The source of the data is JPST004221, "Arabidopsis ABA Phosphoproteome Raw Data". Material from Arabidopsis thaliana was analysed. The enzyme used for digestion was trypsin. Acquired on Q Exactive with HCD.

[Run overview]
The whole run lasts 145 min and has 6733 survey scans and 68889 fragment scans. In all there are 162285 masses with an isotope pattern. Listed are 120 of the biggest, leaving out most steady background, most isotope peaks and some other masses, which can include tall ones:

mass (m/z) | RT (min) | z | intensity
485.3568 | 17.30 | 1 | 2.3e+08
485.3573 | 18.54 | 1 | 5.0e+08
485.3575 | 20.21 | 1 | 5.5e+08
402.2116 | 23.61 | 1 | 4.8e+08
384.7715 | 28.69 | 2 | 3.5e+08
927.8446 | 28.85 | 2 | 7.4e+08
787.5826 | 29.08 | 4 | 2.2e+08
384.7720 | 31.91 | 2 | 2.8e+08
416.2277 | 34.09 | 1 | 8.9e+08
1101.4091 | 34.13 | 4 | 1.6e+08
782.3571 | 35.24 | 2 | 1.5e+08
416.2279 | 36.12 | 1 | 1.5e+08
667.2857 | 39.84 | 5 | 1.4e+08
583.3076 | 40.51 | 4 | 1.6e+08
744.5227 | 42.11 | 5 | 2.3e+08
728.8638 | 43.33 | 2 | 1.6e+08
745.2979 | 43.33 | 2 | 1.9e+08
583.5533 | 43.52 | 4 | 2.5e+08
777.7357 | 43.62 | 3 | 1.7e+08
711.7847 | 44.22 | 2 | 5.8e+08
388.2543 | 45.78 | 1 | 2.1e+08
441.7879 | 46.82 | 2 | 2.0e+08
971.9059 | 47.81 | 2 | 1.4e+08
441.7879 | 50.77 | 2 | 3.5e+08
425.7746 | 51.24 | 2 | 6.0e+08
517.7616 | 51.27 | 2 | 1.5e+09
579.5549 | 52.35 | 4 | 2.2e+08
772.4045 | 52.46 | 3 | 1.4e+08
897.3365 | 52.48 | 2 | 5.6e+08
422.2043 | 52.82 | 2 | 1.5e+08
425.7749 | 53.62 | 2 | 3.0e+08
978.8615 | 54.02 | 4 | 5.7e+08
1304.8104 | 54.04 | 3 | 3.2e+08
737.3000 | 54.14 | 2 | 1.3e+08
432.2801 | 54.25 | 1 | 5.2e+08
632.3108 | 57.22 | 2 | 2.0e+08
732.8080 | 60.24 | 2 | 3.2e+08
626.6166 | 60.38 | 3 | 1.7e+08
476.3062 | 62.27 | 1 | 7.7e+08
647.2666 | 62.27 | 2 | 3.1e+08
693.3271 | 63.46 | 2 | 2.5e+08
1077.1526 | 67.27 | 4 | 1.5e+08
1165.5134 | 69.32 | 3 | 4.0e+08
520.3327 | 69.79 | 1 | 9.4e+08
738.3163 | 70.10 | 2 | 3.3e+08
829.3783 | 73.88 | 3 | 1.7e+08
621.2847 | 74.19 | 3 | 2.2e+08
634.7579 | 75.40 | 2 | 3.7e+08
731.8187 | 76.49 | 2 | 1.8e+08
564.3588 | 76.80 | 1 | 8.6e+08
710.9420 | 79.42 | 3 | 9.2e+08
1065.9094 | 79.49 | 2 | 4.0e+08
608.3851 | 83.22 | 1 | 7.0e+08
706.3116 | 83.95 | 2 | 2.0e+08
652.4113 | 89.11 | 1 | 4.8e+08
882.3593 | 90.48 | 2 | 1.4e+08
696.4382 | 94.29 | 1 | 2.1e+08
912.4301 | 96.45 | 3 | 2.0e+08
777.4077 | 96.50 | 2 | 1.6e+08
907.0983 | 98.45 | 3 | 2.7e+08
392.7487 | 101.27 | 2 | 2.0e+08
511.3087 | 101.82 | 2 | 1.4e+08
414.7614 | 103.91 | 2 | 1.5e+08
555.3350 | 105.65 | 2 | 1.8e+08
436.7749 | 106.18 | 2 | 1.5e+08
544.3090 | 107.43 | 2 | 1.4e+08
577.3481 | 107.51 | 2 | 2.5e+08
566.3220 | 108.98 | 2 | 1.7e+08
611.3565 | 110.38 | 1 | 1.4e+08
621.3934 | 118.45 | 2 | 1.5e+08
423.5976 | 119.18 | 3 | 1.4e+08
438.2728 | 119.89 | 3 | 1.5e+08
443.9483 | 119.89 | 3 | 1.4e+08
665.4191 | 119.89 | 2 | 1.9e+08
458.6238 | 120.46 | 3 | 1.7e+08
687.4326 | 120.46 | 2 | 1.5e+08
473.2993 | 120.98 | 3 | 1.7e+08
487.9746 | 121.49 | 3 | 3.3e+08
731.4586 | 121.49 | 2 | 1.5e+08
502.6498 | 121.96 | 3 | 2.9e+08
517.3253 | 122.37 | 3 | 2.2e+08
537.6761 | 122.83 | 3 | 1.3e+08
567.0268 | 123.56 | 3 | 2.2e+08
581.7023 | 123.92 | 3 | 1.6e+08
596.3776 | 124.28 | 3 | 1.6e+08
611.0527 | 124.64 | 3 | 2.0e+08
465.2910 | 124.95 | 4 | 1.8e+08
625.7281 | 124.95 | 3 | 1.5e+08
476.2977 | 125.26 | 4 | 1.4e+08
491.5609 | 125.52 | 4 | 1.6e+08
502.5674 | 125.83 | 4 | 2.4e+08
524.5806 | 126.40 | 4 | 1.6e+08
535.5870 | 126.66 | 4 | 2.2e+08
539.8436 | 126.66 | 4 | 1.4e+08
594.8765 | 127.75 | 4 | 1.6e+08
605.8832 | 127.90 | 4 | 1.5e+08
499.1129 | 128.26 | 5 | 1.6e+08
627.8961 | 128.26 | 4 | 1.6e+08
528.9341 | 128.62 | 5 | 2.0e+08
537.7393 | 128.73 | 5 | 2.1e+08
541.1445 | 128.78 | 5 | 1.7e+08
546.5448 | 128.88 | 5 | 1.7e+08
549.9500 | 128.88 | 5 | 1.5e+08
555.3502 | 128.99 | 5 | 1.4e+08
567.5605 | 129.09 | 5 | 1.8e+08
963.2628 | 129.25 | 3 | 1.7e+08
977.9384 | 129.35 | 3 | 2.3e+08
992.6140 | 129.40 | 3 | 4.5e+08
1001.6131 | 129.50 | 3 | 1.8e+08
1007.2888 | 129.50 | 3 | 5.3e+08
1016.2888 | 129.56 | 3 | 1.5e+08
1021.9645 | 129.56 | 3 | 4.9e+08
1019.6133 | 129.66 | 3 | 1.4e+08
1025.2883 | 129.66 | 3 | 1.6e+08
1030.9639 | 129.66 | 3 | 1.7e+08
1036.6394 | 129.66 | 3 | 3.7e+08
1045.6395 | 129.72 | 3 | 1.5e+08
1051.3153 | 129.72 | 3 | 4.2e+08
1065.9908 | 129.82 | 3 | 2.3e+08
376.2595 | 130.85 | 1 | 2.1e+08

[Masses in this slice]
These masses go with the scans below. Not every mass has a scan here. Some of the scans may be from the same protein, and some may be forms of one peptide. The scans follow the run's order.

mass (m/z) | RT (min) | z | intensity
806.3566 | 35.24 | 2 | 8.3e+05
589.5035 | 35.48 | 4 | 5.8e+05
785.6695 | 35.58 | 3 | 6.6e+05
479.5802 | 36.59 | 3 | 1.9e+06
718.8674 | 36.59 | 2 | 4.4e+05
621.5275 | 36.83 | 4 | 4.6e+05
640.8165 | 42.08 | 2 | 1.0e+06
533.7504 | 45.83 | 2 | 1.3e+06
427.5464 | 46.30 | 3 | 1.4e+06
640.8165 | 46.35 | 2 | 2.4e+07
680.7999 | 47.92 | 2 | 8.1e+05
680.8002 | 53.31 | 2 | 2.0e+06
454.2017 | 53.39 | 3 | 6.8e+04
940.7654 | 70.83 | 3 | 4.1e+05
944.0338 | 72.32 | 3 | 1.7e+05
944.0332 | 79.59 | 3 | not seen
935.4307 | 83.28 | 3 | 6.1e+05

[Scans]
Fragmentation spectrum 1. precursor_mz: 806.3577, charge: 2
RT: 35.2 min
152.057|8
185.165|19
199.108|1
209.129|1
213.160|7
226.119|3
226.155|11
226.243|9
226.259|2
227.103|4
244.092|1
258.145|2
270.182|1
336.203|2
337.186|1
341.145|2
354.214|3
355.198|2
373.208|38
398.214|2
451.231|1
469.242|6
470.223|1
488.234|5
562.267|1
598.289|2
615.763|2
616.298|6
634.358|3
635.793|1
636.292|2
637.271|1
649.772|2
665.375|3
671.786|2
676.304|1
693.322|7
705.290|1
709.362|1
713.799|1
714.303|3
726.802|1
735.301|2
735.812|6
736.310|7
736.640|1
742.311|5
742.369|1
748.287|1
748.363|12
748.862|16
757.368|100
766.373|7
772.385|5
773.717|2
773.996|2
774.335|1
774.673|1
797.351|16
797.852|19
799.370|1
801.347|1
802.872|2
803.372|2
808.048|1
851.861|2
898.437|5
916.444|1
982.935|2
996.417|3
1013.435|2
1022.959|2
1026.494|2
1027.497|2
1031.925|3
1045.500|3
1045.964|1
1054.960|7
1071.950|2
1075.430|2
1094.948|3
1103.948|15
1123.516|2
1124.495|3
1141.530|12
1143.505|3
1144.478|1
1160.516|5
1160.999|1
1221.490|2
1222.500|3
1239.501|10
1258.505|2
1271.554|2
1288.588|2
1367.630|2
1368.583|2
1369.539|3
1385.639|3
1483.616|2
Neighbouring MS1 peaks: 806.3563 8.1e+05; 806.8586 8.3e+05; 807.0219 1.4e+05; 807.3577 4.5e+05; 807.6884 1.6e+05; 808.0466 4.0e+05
Fragment assignments: y3 (373.208), y4 (488.234), y7 (772.385), y11 (1258.505), y13 (1483.616), y13++ (742.311), b2 (226.155), b3 (354.214), b4 (469.242), b5 (616.298), b9 (996.417), b10 (1124.495), b11 (1239.501), y2-H2O (258.145), y3-H2O (355.198), y4-H2O (470.223), y10-H3PO4 (1045.500), y11-H3PO4 (1160.516), y12-H3PO4 (1288.588), y12-NH3 (1369.539), y13-H3PO4 (1385.639), y13-H3PO4++ (693.322), b2-NH3 (209.129), b3-H2O (336.203), b3-NH3 (337.186), b4-H2O (451.231), b5-H2O (598.289), b8-H3PO4 (799.370), b9-H3PO4 (898.437), b10-H3PO4 (1026.494), b11-H3PO4 (1141.530), b11-H2O (1221.490), b11-NH3 (1222.500), b13-H3PO4 (1367.630), precursor-H3PO4++ (757.368), precursor-H2O++ (797.351), precursor-NH3++ (797.852), PE-CO internal (199.108), PQ internal (226.119), PE internal (227.103), QD internal (244.092), PQD internal (341.145), b10-H3PO4 isotope (1027.497)
Hits:
1) KPQDFGS(+79.97)GVQDPEK - 99%
Source protein: Probable leucine-rich repeat receptor-like protein kinase At5g05160 (At5g05160, Q9FHK7)

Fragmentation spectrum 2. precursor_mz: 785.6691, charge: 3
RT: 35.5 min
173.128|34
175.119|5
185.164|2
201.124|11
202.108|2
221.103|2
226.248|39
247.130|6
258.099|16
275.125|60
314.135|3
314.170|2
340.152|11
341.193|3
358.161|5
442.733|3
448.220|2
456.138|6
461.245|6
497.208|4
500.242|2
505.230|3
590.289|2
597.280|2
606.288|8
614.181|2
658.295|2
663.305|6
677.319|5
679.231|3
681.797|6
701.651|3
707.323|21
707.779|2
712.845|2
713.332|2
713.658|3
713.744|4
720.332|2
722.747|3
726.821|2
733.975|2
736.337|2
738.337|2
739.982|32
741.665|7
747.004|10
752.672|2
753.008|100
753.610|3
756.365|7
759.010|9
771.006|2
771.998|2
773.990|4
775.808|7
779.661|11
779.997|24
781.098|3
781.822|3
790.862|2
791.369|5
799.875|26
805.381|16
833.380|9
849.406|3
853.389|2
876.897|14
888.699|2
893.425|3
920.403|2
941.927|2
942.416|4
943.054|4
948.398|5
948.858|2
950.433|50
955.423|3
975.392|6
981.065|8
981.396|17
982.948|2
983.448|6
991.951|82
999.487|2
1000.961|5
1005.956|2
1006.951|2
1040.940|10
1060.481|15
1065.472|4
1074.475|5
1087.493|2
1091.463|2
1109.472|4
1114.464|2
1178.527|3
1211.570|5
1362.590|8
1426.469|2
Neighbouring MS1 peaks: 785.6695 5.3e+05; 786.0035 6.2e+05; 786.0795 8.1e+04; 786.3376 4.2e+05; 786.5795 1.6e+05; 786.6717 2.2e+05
Fragment assignments: y1 (175.119), y5 (461.245), y6 (590.289), y7 (677.319), y8 (805.381), y9 (920.403), y11 (1091.463), y14 (1362.590), y14++ (681.797), y16++ (833.380), y17++ (876.897), y18++ (950.433), y19++ (1040.940), y20++ (1109.472), y20+++ (739.982), b2 (275.125), b3 (456.138), b7++ (497.208), b13++ (775.808), y18-NH3++ (941.927), y19-H3PO4++ (991.951), y20-H3PO4++ (1060.481), b3-H3PO4 (358.161), b4-H3PO4 (505.230), b7-H2O (975.392), b7-H3PO4++ (448.220), b13-H3PO4++ (726.821), a2 (247.130), precursor-H3PO4+++ (753.008), precursor-H2O+++ (779.661), precursor-NH3+++ (779.997), RPS internal (341.193)
Hits:
1) HHT(+79.97)FSFRPSSGNDQSEAGSAR - 99%
Source protein: Dormancy-associated protein homolog 3 (At1g56220, Q8LD26)

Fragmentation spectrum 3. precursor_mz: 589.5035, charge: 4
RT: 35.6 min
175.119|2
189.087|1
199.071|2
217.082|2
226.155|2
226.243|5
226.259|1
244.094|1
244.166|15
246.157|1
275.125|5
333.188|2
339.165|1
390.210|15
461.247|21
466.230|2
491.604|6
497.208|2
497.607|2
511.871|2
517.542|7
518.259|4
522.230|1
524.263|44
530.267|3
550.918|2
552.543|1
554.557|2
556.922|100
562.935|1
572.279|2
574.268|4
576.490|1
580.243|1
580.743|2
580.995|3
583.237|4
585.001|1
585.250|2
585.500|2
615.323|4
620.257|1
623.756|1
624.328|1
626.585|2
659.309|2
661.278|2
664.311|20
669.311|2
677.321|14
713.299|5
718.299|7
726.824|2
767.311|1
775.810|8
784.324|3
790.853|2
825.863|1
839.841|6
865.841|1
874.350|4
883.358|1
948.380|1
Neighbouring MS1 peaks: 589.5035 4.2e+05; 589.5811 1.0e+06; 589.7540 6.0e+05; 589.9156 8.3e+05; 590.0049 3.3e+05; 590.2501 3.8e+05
Fragment assignments: y1 (175.119), y2 (246.157), y3 (333.188), y4 (390.210), y5 (461.247), y7 (677.321), y7++ (339.165), b2 (275.125), b7++ (497.208), b11++ (661.278), b12++ (718.299), b13++ (775.810), b13+++ (517.542), b14++ (839.841), b15++ (883.358), y6-H2O (572.279), y7-H2O (659.309), b9-H2O++ (580.243), b9-NH3++ (580.743), b10-H2O++ (623.756), b12-H3PO4++ (669.311), b13-H3PO4++ (726.824), b14-H3PO4++ (790.853), b15-H2O++ (874.350), precursor-H2O++++ (585.001), precursor-NH3++++ (585.250), precursor-NH3++++ isotope (585.500)
Hits:
1) HHT(+79.97)FSFRPSSGNDQSEAGSAR - 40%
2) HHTFS(+79.97)FRPSSGNDQSEAGSAR - 35%
3) HHTFSFRPSS(+79.97)GNDQSEAGSAR - 10%
4) HHTFSFRPS(+79.97)SGNDQSEAGSAR - 10%
Source protein: Dormancy-associated protein homolog 3 (At1g56220, Q8LD26)

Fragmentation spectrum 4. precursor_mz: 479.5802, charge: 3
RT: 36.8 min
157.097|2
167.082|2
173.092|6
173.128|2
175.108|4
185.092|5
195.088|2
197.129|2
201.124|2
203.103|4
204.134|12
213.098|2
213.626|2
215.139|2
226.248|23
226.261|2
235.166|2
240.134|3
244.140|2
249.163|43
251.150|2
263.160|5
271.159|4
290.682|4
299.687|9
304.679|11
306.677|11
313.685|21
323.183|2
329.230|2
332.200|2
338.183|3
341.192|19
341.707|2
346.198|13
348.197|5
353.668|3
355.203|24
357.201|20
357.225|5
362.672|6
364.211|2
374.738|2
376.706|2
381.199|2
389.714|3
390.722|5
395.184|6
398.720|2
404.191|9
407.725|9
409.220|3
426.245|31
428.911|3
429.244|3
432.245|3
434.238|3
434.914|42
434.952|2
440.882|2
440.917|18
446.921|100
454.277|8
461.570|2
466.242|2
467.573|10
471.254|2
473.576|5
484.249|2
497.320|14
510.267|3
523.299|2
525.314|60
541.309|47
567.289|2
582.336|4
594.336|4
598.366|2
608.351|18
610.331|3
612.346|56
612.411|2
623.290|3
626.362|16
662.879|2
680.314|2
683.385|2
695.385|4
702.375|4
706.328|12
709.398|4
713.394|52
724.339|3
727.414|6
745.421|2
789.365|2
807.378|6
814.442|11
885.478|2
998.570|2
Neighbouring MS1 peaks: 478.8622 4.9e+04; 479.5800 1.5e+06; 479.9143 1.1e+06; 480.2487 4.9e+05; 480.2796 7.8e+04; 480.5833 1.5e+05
Fragment assignments: y2 (204.134), y3 (341.192), y4 (454.277), y5 (541.309), y5++ (271.159), y6 (612.346), y6++ (306.677), y7 (713.394), y7++ (357.201), y8 (814.442), y8++ (407.725), b2 (244.140), b3 (357.225), b5 (623.290), b6 (724.339), b6++ (362.672), y3-H2O (323.183), y5-H2O (523.299), y6-H2O (594.336), y7-H2O (695.385), y7-H2O++ (348.197), y8-H2O++ (398.720), b4-H3PO4 (426.245), b4-H3PO4++ (213.626), b5-H3PO4 (525.314), b5-H3PO4++ (263.160), b6-H3PO4 (626.362), b6-H2O (706.328), b6-H3PO4++ (313.685), b6-H2O++ (353.668), b7-H3PO4 (727.414), b7-H2O (807.378), b7-H3PO4++ (364.211), b7-H2O++ (404.191), b9-H3PO4 (885.478), b10-H3PO4 (998.570), a3 (329.230), precursor-H3PO4+++ (446.921), precursor-H2O+++ (473.576), TA internal (173.092), SL-CO internal (173.128), TT-CO internal (175.108), TT-H2O internal (185.092), HG internal (195.088), SL internal (201.124), TT internal (203.103), LH internal (251.150), SLH internal (338.183), ASLH internal (409.220)
Hits:
1) RSLS(+79.97)VTTASLHGK - 99%
Source protein: CBS domain-containing protein CBSCBSPB1 (CBSCBSPB1, Q9FMV3)

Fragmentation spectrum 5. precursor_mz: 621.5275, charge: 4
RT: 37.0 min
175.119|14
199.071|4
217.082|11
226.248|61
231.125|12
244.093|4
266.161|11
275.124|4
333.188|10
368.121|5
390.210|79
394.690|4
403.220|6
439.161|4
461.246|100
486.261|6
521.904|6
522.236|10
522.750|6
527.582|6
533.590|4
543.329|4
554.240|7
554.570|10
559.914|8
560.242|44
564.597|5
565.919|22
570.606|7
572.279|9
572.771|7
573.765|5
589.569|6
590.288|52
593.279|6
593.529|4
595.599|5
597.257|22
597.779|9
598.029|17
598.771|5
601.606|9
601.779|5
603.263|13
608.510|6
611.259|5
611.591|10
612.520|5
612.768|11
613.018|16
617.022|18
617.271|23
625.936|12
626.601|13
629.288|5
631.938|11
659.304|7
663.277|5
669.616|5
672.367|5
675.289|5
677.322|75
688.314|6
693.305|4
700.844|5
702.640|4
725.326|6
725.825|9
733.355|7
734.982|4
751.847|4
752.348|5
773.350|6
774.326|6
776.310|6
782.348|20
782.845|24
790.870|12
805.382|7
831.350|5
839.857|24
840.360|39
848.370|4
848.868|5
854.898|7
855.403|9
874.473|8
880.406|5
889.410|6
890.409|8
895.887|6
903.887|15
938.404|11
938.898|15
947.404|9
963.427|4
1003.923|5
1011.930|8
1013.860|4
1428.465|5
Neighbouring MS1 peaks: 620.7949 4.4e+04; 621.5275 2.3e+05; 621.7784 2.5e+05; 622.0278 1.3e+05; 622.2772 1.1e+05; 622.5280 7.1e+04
Fragment assignments: y1 (175.119), y3 (333.188), y4 (390.210), y5 (461.246), y5++ (231.125), y6 (590.288), y7 (677.322), y8 (805.382), b2 (266.161), b3 (403.220), b12++ (725.326), b13++ (782.348), b13+++ (521.904), b14++ (839.857), b14+++ (560.242), b15++ (903.887), b16++ (947.404), b16+++ (631.938), b17++ (1011.930), y6-H2O (572.279), y7-H2O (659.304), b4-H3PO4 (486.261), b13-H3PO4++ (733.355), b14-H3PO4++ (790.870), b14-NH3++ (831.350), b15-H3PO4++ (854.898), b16-H2O++ (938.404), b16-NH3++ (938.898), precursor-H2O++++ (617.022), precursor-NH3++++ (617.271), SE-H2O internal (199.071), SE internal (217.082), DQ internal (244.093), HH internal (275.124), b13+++ isotope (522.236), b12++ isotope (725.825), b13++ isotope (782.845), b14++ isotope (840.360), b15-H3PO4++ isotope (855.403)
Hits:
1) KHHT(+79.97)FSFRPSSGNDQSEAGSAR - 30%
2) KHHTFS(+79.97)FRPSSGNDQSEAGSAR - 25%
3) KHHTFSFRPS(+79.97)SGNDQSEAGSAR - 25%
4) KHHTFSFRPSS(+79.97)GNDQSEAGSAR - 20%
Source protein: Dormancy-associated protein homolog 3 (At1g56220, Q8LD26)

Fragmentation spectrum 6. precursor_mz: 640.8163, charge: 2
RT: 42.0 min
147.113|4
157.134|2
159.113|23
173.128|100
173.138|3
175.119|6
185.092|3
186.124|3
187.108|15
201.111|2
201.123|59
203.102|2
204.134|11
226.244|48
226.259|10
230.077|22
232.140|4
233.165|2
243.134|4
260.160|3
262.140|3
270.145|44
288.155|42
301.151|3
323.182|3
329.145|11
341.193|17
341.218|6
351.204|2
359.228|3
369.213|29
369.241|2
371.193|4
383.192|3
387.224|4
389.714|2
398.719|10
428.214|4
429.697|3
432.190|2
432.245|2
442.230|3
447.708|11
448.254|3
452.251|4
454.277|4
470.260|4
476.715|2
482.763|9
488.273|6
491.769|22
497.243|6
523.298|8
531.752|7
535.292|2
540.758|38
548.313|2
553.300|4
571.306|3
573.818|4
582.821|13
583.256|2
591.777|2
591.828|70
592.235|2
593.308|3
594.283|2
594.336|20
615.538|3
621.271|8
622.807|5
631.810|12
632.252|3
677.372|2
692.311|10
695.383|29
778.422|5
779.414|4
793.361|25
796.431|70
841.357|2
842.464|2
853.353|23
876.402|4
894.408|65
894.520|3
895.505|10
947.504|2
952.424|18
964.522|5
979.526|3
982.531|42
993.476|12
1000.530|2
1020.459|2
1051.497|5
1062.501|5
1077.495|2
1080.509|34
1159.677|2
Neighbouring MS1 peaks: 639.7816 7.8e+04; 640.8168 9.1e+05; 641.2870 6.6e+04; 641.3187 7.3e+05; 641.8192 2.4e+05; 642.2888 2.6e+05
Compared with scan 4, the neutral mass is about 156.10 Da lighter. The peaks in common include that scan's y2, y3 and y4. Shifted by that mass: that scan's b3 to 201.123 (b2 here).
Fragment assignments: y1 (147.113), y2 (204.134), y3 (341.193), y4 (454.277), y5 (621.271), y6 (692.311), y7 (793.361), y8 (894.408), y8++ (447.708), y9 (993.476), y9++ (497.243), y10 (1080.509), y10++ (540.758), b2 (201.123), b3 (288.155), b4 (387.224), b5 (488.273), b10 (1077.495), y2-H2O (186.124), y2-NH3 (187.108), y3-H2O (323.182), y5-H3PO4 (523.298), y6-H3PO4 (594.336), y7-H3PO4 (695.383), y8-H3PO4 (796.431), y8-H2O (876.402), y8-H3PO4++ (398.719), y9-H3PO4 (895.505), y9-H3PO4++ (448.254), y10-H3PO4 (982.531), y10-H2O (1062.501), y10-H3PO4++ (491.769), y10-H2O++ (531.752), y11-H3PO4++ (548.313), b3-H2O (270.145), b4-H2O (369.213), b5-H2O (470.260), b6-H2O (571.306), b9-H3PO4 (842.464), b10-H3PO4 (979.526), a2 (173.128), a3 (260.160), a4 (359.228), precursor-H3PO4++ (591.828), precursor-H2O++ (631.810), TT-H2O internal (185.092), TT internal (203.102)
Hits:
1) SLSVTTAS(+79.97)LHGK - 99%
Source protein: CBS domain-containing protein CBSCBSPB1 (CBSCBSPB1, Q9FMV3)

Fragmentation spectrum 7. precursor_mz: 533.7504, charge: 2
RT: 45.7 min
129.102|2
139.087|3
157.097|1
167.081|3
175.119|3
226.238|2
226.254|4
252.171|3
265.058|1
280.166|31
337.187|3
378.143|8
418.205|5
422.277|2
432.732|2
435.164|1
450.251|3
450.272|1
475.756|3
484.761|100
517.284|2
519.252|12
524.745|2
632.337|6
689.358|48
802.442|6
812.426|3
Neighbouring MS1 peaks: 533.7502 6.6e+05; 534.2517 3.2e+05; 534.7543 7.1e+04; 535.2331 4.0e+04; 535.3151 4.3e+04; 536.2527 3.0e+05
Fragment assignments: y1 (175.119), y4 (418.205), y5 (519.252), y6 (632.337), y7 (689.358), y8 (802.442), y9++ (450.251), b2 (265.058), b3 (378.143), b4 (435.164), b2-H3PO4 (167.081), b3-H3PO4 (280.166), b4-H3PO4 (337.187), b5-H3PO4 (450.272), precursor-H3PO4++ (484.761), precursor-H2O++ (524.745)
Hits:
1) S(+79.97)PLGLTGGER - 99%
Source protein: CBS domain-containing protein CBSCBSPB1 (CBSCBSPB1, Q9FMV3)

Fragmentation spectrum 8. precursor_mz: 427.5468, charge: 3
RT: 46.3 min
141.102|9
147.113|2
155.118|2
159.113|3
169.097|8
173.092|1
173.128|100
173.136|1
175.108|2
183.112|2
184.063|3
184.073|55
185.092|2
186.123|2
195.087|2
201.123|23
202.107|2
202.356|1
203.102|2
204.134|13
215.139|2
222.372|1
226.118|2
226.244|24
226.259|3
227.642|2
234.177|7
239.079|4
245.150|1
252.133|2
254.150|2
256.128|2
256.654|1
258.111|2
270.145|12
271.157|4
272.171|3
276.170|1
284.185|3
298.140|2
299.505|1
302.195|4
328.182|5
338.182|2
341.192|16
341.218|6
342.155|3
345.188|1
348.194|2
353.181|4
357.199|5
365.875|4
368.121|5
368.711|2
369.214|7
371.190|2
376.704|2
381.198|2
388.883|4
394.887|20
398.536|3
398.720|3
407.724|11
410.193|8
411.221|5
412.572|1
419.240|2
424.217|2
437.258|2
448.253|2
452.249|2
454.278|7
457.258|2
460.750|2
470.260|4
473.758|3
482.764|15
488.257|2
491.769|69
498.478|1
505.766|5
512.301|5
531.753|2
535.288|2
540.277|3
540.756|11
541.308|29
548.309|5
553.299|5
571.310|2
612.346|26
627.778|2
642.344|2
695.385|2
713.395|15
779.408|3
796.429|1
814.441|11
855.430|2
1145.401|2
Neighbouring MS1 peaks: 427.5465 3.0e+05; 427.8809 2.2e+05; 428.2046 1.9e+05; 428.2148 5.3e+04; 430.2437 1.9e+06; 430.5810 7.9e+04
Same neutral mass as scan 6, in a different charge state, but 4 min later. A modification may sit on another residue here, which would move the fragments between the two sites. Recurring here: that scan's b2, y1, y2, y3, y4 and y10++.
Fragment assignments: y1 (147.113), y2 (204.134), y3 (341.192), y4 (454.278), y4++ (227.642), y5 (541.308), y5++ (271.157), y6 (612.346), y7 (713.395), y7++ (357.199), y8 (814.441), y8++ (407.724), y9++ (457.258), y10++ (540.756), y11+++ (398.536), b2 (201.123), b3 (368.121), y2-H2O (186.123), y7-H2O (695.385), y7-H2O++ (348.194), y8-H2O (796.429), y8-H2O++ (398.720), y9-H2O++ (448.253), y10-H3PO4++ (491.769), y10-H2O++ (531.753), y11-H3PO4++ (548.309), b2-H2O (183.112), b3-H3PO4 (270.145), b4-H3PO4 (369.214), b5-H3PO4 (470.260), b6-H3PO4 (571.310), b7-H3PO4 (642.344), a2 (173.128), precursor-H3PO4+++ (394.887), TA internal (173.092), TT-CO internal (175.108), TT-H2O internal (185.092), HG internal (195.087), TT internal (203.102), SLH internal (338.182)
Hits:
1) SLS(+79.97)VTTASLHGK - 99%
Source protein: CBS domain-containing protein CBSCBSPB1 (CBSCBSPB1, Q9FMV3)

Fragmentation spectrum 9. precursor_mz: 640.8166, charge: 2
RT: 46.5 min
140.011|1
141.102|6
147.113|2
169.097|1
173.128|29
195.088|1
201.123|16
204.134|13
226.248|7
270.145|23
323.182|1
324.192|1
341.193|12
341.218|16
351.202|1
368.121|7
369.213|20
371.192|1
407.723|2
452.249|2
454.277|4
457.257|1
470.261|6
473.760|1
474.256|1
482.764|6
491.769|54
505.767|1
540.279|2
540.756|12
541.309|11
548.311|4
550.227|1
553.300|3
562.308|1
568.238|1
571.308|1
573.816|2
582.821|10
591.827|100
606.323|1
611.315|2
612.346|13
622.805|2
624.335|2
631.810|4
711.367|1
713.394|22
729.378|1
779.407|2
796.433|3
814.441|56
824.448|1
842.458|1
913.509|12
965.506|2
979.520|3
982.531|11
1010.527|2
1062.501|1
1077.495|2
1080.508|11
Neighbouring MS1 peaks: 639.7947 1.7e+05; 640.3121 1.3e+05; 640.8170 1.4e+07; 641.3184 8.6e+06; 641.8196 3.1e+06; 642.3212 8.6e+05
The same neutral mass as scan 8, in a different charge state and at about the same time. Shared peaks include that scan's y4, y5, y6, y7, y8, y8++, y9++ and y10++.
Fragment assignments: y1 (147.113), y2 (204.134), y3 (341.193), y4 (454.277), y5 (541.309), y6 (612.346), y7 (713.394), y8 (814.441), y8++ (407.723), y9 (913.509), y9++ (457.257), y10 (1080.508), y10++ (540.756), b2 (201.123), b3 (368.121), b5 (568.238), b10 (1077.495), y3-H2O (323.182), y8-H2O (796.433), y10-H3PO4 (982.531), y10-H2O (1062.501), y10-H3PO4++ (491.769), y11-H3PO4++ (548.311), b3-H3PO4 (270.145), b4-H3PO4 (369.213), b5-H3PO4 (470.261), b5-H2O (550.227), b6-H3PO4 (571.308), b8-H3PO4 (729.378), b9-H3PO4 (842.458), b10-H3PO4 (979.520), a2 (173.128), precursor-H3PO4++ (591.827), precursor-H2O++ (631.810), HG internal (195.088)
Hits:
1) SLS(+79.97)VTTASLHGK - 99%
Source protein: CBS domain-containing protein CBSCBSPB1 (CBSCBSPB1, Q9FMV3)

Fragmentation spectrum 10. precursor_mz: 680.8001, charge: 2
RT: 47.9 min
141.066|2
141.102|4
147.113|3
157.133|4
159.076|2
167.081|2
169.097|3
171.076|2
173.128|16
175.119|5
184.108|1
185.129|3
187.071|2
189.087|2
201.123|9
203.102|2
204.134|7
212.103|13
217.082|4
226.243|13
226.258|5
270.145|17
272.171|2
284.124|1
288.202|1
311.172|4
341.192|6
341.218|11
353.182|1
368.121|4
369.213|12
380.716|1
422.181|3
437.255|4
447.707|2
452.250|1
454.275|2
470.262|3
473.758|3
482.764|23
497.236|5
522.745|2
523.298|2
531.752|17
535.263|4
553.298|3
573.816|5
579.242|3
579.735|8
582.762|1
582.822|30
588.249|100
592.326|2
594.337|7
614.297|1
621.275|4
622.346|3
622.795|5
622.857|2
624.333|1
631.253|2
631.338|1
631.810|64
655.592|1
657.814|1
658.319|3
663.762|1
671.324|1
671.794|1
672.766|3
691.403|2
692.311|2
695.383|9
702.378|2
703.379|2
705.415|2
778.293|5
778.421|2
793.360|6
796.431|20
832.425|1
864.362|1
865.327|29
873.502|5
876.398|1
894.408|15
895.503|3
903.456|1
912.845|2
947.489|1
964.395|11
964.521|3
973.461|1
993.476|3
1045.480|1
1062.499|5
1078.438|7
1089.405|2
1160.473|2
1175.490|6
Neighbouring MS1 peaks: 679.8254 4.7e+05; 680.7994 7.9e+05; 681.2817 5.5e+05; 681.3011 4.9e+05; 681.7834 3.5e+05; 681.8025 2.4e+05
Relative to scan 9, the neutral mass is about 79.97 Da heavier. Recurring here: that scan's b2, b3, y1, y2, y3 and y4. Moved by the same mass, divided by the ion's charge: scan 9's y5 to 621.275, y6 to 692.311, y7 to 793.360, y8 to 894.408, y8++ to 447.707.
Fragment assignments: y1 (147.113), y2 (204.134), y3 (341.192), y4 (454.275), y5 (621.275), y6 (692.311), y7 (793.360), y8 (894.408), y8++ (447.707), y9 (993.476), y10 (1160.473), b2 (201.123), b3 (368.121), y4-NH3 (437.255), y5-H3PO4 (523.298), y6-H3PO4 (594.337), y7-H3PO4 (695.383), y8-H3PO4 (796.431), y8-H2O (876.398), y9-H3PO4 (895.503), y10-H3PO4 (1062.499), y10-H3PO4++ (531.752), b3-H3PO4 (270.145), b4-H3PO4 (369.213), b5-H3PO4 (470.262), a2 (173.128), precursor-H3PO4++ (631.810), precursor-H2O++ (671.794)
Hits:
1) SLS(+79.97)VTTAS(+79.97)LHGK - 99%
Source protein: CBS domain-containing protein CBSCBSPB1 (CBSCBSPB1, Q9FMV3)

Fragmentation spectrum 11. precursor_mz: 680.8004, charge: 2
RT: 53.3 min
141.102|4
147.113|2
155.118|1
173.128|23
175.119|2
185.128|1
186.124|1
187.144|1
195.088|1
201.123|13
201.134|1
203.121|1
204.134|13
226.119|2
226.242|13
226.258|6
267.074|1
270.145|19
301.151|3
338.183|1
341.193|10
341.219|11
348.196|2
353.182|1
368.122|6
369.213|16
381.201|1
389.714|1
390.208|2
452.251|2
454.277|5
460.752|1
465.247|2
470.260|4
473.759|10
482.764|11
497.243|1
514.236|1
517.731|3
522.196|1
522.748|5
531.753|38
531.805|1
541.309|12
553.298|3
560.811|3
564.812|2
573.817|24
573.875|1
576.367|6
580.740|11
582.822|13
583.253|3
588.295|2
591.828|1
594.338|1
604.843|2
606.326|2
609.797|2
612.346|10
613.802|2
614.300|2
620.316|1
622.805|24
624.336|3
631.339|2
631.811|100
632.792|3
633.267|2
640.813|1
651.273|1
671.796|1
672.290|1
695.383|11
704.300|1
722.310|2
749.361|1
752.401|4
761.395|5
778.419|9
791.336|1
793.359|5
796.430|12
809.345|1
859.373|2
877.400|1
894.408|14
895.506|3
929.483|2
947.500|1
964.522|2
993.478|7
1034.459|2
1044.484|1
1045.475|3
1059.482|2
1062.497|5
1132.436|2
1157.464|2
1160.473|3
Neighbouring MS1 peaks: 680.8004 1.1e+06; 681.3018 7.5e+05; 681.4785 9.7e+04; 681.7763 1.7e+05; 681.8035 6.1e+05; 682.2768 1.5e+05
Same precursor as scan 10, but 5 min later. A modification may sit on another residue here, which would move the fragments between the two sites. The peaks in common include scan 10's y1, y2, y3, y4, y7, y8, y9 and y10.
Fragment assignments: y1 (147.113), y2 (204.134), y3 (341.193), y4 (454.277), y5 (541.309), y6 (612.346), y7 (793.359), y8 (894.408), y9 (993.478), y9++ (497.243), y10 (1160.473), y10++ (580.740), b2 (201.123), b3 (368.122), b10 (1157.464), y2-H2O (186.124), y6-H2O (594.338), y7-H3PO4 (695.383), y7-H3PO4++ (348.196), y8-H3PO4 (796.430), y9-H3PO4 (895.506), y10-H3PO4 (1062.497), y10-H3PO4++ (531.753), y11-H3PO4++ (588.295), b3-H3PO4 (270.145), b4-H3PO4 (369.213), b5-H3PO4 (470.260), b6-H3PO4 (651.273), b7-H3PO4 (722.310), b8-H3PO4 (809.345), b10-H3PO4 (1059.482), a2 (173.128), precursor-H3PO4++ (631.811), precursor-H2O++ (671.796), precursor-NH3++ (672.290), HG internal (195.088), S(+79.97)V internal (267.074), SLH internal (338.183)
Hits:
1) SLS(+79.97)VTT(+79.97)ASLHGK - 99%
Source protein: CBS domain-containing protein CBSCBSPB1 (CBSCBSPB1, Q9FMV3)

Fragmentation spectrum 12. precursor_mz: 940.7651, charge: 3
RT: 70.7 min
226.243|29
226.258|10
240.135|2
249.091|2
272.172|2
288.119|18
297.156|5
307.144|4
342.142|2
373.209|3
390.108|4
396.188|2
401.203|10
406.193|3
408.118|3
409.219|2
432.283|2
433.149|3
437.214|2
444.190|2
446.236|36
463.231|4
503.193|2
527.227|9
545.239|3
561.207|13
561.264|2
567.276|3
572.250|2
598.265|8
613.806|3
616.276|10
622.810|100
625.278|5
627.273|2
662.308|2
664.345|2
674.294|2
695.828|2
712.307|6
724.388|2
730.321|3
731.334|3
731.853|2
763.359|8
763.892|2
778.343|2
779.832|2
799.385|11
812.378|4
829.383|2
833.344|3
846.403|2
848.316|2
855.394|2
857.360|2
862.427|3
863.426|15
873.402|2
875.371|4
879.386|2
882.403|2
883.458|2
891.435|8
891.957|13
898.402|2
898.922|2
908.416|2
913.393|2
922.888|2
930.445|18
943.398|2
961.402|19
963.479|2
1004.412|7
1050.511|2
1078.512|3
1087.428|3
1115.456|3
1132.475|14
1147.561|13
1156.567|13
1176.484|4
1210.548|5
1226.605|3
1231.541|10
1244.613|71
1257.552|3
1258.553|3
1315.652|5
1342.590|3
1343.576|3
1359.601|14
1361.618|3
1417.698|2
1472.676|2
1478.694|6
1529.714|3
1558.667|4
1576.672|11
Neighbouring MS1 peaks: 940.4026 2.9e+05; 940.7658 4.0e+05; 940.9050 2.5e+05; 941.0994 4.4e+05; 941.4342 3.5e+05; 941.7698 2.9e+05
Fragment assignments: y4 (446.236), y5 (561.264), y6 (662.308), y7 (763.359), y8 (862.427), y9 (963.479), y10 (1050.511), y11 (1147.561), y12 (1244.613), y12++ (622.810), y13 (1315.652), y16++ (846.403), y18++ (930.445), y21++ (1078.512), y23++ (1210.548), b3 (288.119), b4 (401.203), b8 (833.344), b9 (961.402), b12 (1257.552), b15 (1576.672), y12-H2O (1226.605), y12-H2O++ (613.806), y17-NH3++ (873.402), b6-H3PO4 (567.276), b9-H3PO4 (863.426), b9-H2O (943.398), b15-H3PO4 (1478.694), b15-H2O (1558.667), a4 (373.209), M(+15.99)T internal (249.091), PAQ internal (297.156), PS(+79.97)PA internal (433.149), PAQM(+15.99) internal (444.190), PAQM(+15.99)T internal (545.239), PS(+79.97)PAQ internal (561.207), PAQM(+15.99)TA internal (616.276), b12 isotope (1258.553)
Hits:
1) SAELPS(+79.97)PAQPAQM(+15.99)TAPPSTVTTDPSSR - 99%
Source protein: Uncharacterized protein (AN1_LOCUS207, A0A654E6E0)

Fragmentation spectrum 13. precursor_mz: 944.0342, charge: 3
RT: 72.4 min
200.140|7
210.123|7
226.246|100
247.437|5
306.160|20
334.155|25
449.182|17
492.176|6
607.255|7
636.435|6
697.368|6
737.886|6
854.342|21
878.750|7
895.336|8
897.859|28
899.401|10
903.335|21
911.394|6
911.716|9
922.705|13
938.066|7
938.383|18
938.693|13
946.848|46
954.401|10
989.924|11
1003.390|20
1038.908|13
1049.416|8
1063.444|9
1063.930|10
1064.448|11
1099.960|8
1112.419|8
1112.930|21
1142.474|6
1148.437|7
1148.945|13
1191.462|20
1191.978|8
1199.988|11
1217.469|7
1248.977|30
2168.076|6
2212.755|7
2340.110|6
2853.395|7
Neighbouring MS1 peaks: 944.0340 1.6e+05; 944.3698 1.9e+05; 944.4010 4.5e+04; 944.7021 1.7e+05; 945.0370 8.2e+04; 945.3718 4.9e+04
Fragment assignments: y15++ (903.335), y16++ (946.848), y17++ (1003.390), y18++ (1038.908), y19++ (1112.419), y21++ (1191.462), y22++ (1248.977), b2 (334.155), b3 (449.182), b5 (607.255), y15-H3PO4++ (854.342), y16-H3PO4++ (897.859), y17-H3PO4++ (954.401), y18-H3PO4++ (989.924), y19-H3PO4++ (1063.444), y21-H3PO4++ (1142.474), y22-H3PO4++ (1199.988), a2 (306.160), precursor-CH4SO+++ (922.705)
Hits:
1) FWDSAM(+15.99)ALSPNEDDEDSRSES(+79.97)SMK - 25%
2) FWDSAM(+15.99)ALSPNEDDEDSRSESS(+79.97)MK - 25%
3) FWDSAM(+15.99)ALSPNEDDEDSRS(+79.97)ESSMK - 20%
4) FWDSAM(+15.99)ALSPNEDDEDS(+79.97)RSESSMK - 20%
Source protein: CBS domain-containing protein CBSCBSPB1 (CBSCBSPB1, Q9FMV3)

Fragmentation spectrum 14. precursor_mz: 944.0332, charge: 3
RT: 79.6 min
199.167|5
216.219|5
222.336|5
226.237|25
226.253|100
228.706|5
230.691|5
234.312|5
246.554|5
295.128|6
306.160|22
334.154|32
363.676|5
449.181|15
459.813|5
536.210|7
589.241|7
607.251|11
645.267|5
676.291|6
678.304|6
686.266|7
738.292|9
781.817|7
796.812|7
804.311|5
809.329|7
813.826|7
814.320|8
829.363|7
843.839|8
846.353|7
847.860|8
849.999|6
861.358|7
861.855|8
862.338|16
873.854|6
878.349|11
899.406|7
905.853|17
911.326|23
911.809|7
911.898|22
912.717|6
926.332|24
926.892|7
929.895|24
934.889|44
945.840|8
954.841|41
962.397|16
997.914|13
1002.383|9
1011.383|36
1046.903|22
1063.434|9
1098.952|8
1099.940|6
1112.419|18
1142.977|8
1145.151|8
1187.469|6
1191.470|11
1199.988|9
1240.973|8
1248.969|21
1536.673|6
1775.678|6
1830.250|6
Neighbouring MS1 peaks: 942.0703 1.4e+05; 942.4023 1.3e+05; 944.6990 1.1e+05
Fragment assignments: y15++ (911.326), y16++ (954.841), y17++ (1011.383), y18++ (1046.903), y19++ (1112.419), y22++ (1248.969), b2 (334.154), b3 (449.181), b4 (536.210), b5 (607.251), b6 (738.292), b7 (809.329), y15-H3PO4++ (862.338), y16-H3PO4++ (905.853), y16-H2O++ (945.840), y17-H3PO4++ (962.397), y17-H2O++ (1002.383), y18-H3PO4++ (997.914), y19-H3PO4++ (1063.434), y20-H3PO4++ (1098.952), y22-H3PO4++ (1199.988), b5-H2O (589.241), a2 (306.160)
Hits:
1) FWDSAMALSPNEDDEDSRSES(+79.97)SM(+15.99)K - 25%
2) FWDSAMALSPNEDDEDSRSESS(+79.97)M(+15.99)K - 25%
3) FWDSAMALSPNEDDEDS(+79.97)RSESSM(+15.99)K - 20%
4) FWDSAMALSPNEDDEDSRS(+79.97)ESSM(+15.99)K - 20%
Source protein: CBS domain-containing protein CBSCBSPB1 (CBSCBSPB1, Q9FMV3)

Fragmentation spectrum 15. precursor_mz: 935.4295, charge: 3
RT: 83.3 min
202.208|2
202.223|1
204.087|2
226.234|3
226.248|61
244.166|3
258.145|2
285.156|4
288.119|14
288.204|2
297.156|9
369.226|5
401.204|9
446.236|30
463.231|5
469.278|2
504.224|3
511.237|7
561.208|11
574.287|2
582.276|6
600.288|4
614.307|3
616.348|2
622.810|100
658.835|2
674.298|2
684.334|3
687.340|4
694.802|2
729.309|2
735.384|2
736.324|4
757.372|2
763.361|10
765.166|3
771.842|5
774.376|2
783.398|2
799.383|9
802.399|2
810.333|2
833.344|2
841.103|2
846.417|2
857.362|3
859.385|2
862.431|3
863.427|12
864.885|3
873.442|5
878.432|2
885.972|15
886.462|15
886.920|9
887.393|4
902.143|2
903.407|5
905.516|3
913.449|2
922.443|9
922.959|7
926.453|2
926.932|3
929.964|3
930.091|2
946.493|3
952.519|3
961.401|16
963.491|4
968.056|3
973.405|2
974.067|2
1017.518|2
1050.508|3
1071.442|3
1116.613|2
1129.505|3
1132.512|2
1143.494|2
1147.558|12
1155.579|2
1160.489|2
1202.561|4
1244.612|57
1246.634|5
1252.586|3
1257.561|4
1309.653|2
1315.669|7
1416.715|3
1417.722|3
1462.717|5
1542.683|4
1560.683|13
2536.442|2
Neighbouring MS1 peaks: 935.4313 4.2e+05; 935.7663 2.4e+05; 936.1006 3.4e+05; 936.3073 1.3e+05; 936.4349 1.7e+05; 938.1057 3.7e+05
Against scan 12, the neutral mass is about 16.01 Da lighter. Shared peaks include that scan's y7, y8, y9, y10, y11, y12, y12++ and y13. Moved by the same mass, divided by the ion's charge: scan 12's b15 to 1560.683, y18++ to 922.443, y23++ to 1202.561.
Fragment assignments: y4 (446.236), y7 (763.361), y8 (862.431), y9 (963.491), y10 (1050.508), y11 (1147.558), y11++ (574.287), y12 (1244.612), y12++ (622.810), y13 (1315.669), y14 (1416.715), y15++ (774.376), y18++ (922.443), y23++ (1202.561), b3 (288.119), b4 (401.204), b8 (833.344), b9 (961.401), b11 (1129.505), b12 (1257.561), b15 (1560.683), y12-NH3++ (614.307), y18-H2O++ (913.449), b9-H3PO4 (863.427), b15-H3PO4 (1462.717), b15-H2O (1542.683), PAQ internal (297.156), PS(+79.97)PAQ internal (561.208), y14 isotope (1417.722)
Hits:
1) SAELPS(+79.97)PAQPAQMTAPPSTVTTDPSSR - 99%
Source protein: Uncharacterized protein (AN1_LOCUS207, A0A654E6E0)

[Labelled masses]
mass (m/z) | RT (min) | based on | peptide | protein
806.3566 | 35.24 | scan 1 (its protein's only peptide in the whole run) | KPQDFGS(+79.97)GVQDPEK | At5g05160 (rests on one peptide)
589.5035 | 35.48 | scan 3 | HHT(+79.97)FSFRPSSGNDQSEAGSAR (site uncertain) | At1g56220
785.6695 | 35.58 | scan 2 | HHT(+79.97)FSFRPSSGNDQSEAGSAR | At1g56220
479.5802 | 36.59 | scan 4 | RSLS(+79.97)VTTASLHGK | CBSCBSPB1
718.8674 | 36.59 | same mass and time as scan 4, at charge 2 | RSLS(+79.97)VTTASLHGK | CBSCBSPB1
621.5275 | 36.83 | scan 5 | KHHT(+79.97)FSFRPSSGNDQSEAGSAR (site uncertain) | At1g56220
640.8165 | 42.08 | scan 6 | SLSVTTAS(+79.97)LHGK | CBSCBSPB1
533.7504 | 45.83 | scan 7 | S(+79.97)PLGLTGGER | CBSCBSPB1
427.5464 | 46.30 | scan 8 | SLS(+79.97)VTTASLHGK | CBSCBSPB1
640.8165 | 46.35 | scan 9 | SLS(+79.97)VTTASLHGK | CBSCBSPB1
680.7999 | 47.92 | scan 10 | SLS(+79.97)VTTAS(+79.97)LHGK | CBSCBSPB1
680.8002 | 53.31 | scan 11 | SLS(+79.97)VTT(+79.97)ASLHGK | CBSCBSPB1
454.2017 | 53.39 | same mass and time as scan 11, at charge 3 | SLS(+79.97)VTT(+79.97)ASLHGK | CBSCBSPB1
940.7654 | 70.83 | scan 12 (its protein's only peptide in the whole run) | SAELPS(+79.97)PAQPAQM(+15.99)TAPPSTVTTDPSSR | Uncharacterized protein (A0A654E6E0) (rests on one peptide)
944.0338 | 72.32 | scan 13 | FWDSAM(+15.99)ALSPNEDDEDSRSES(+79.97)SMK (site uncertain) | CBSCBSPB1
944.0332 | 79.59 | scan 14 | FWDSAMALSPNEDDEDSRSES(+79.97)SM(+15.99)K (site uncertain) | CBSCBSPB1
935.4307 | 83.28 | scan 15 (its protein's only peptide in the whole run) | SAELPS(+79.97)PAQPAQMTAPPSTVTTDPSSR | Uncharacterized protein (A0A654E6E0) (rests on one peptide)

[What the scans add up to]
- Scans 2, 3 and 5: 2 peptides of Dormancy-associated protein homolog 3 (At1g56220, Q8LD26). These scans cover residues 26-47 of its 137 residues.
- Scans 4, 6, 7, 8, 9, 10, 11, 13 and 14: 4 peptides of CBS domain-containing protein CBSCBSPB1 (CBSCBSPB1, Q9FMV3). These scans cover residues 9-21, 44-53 and 365-388 of its 543 residues.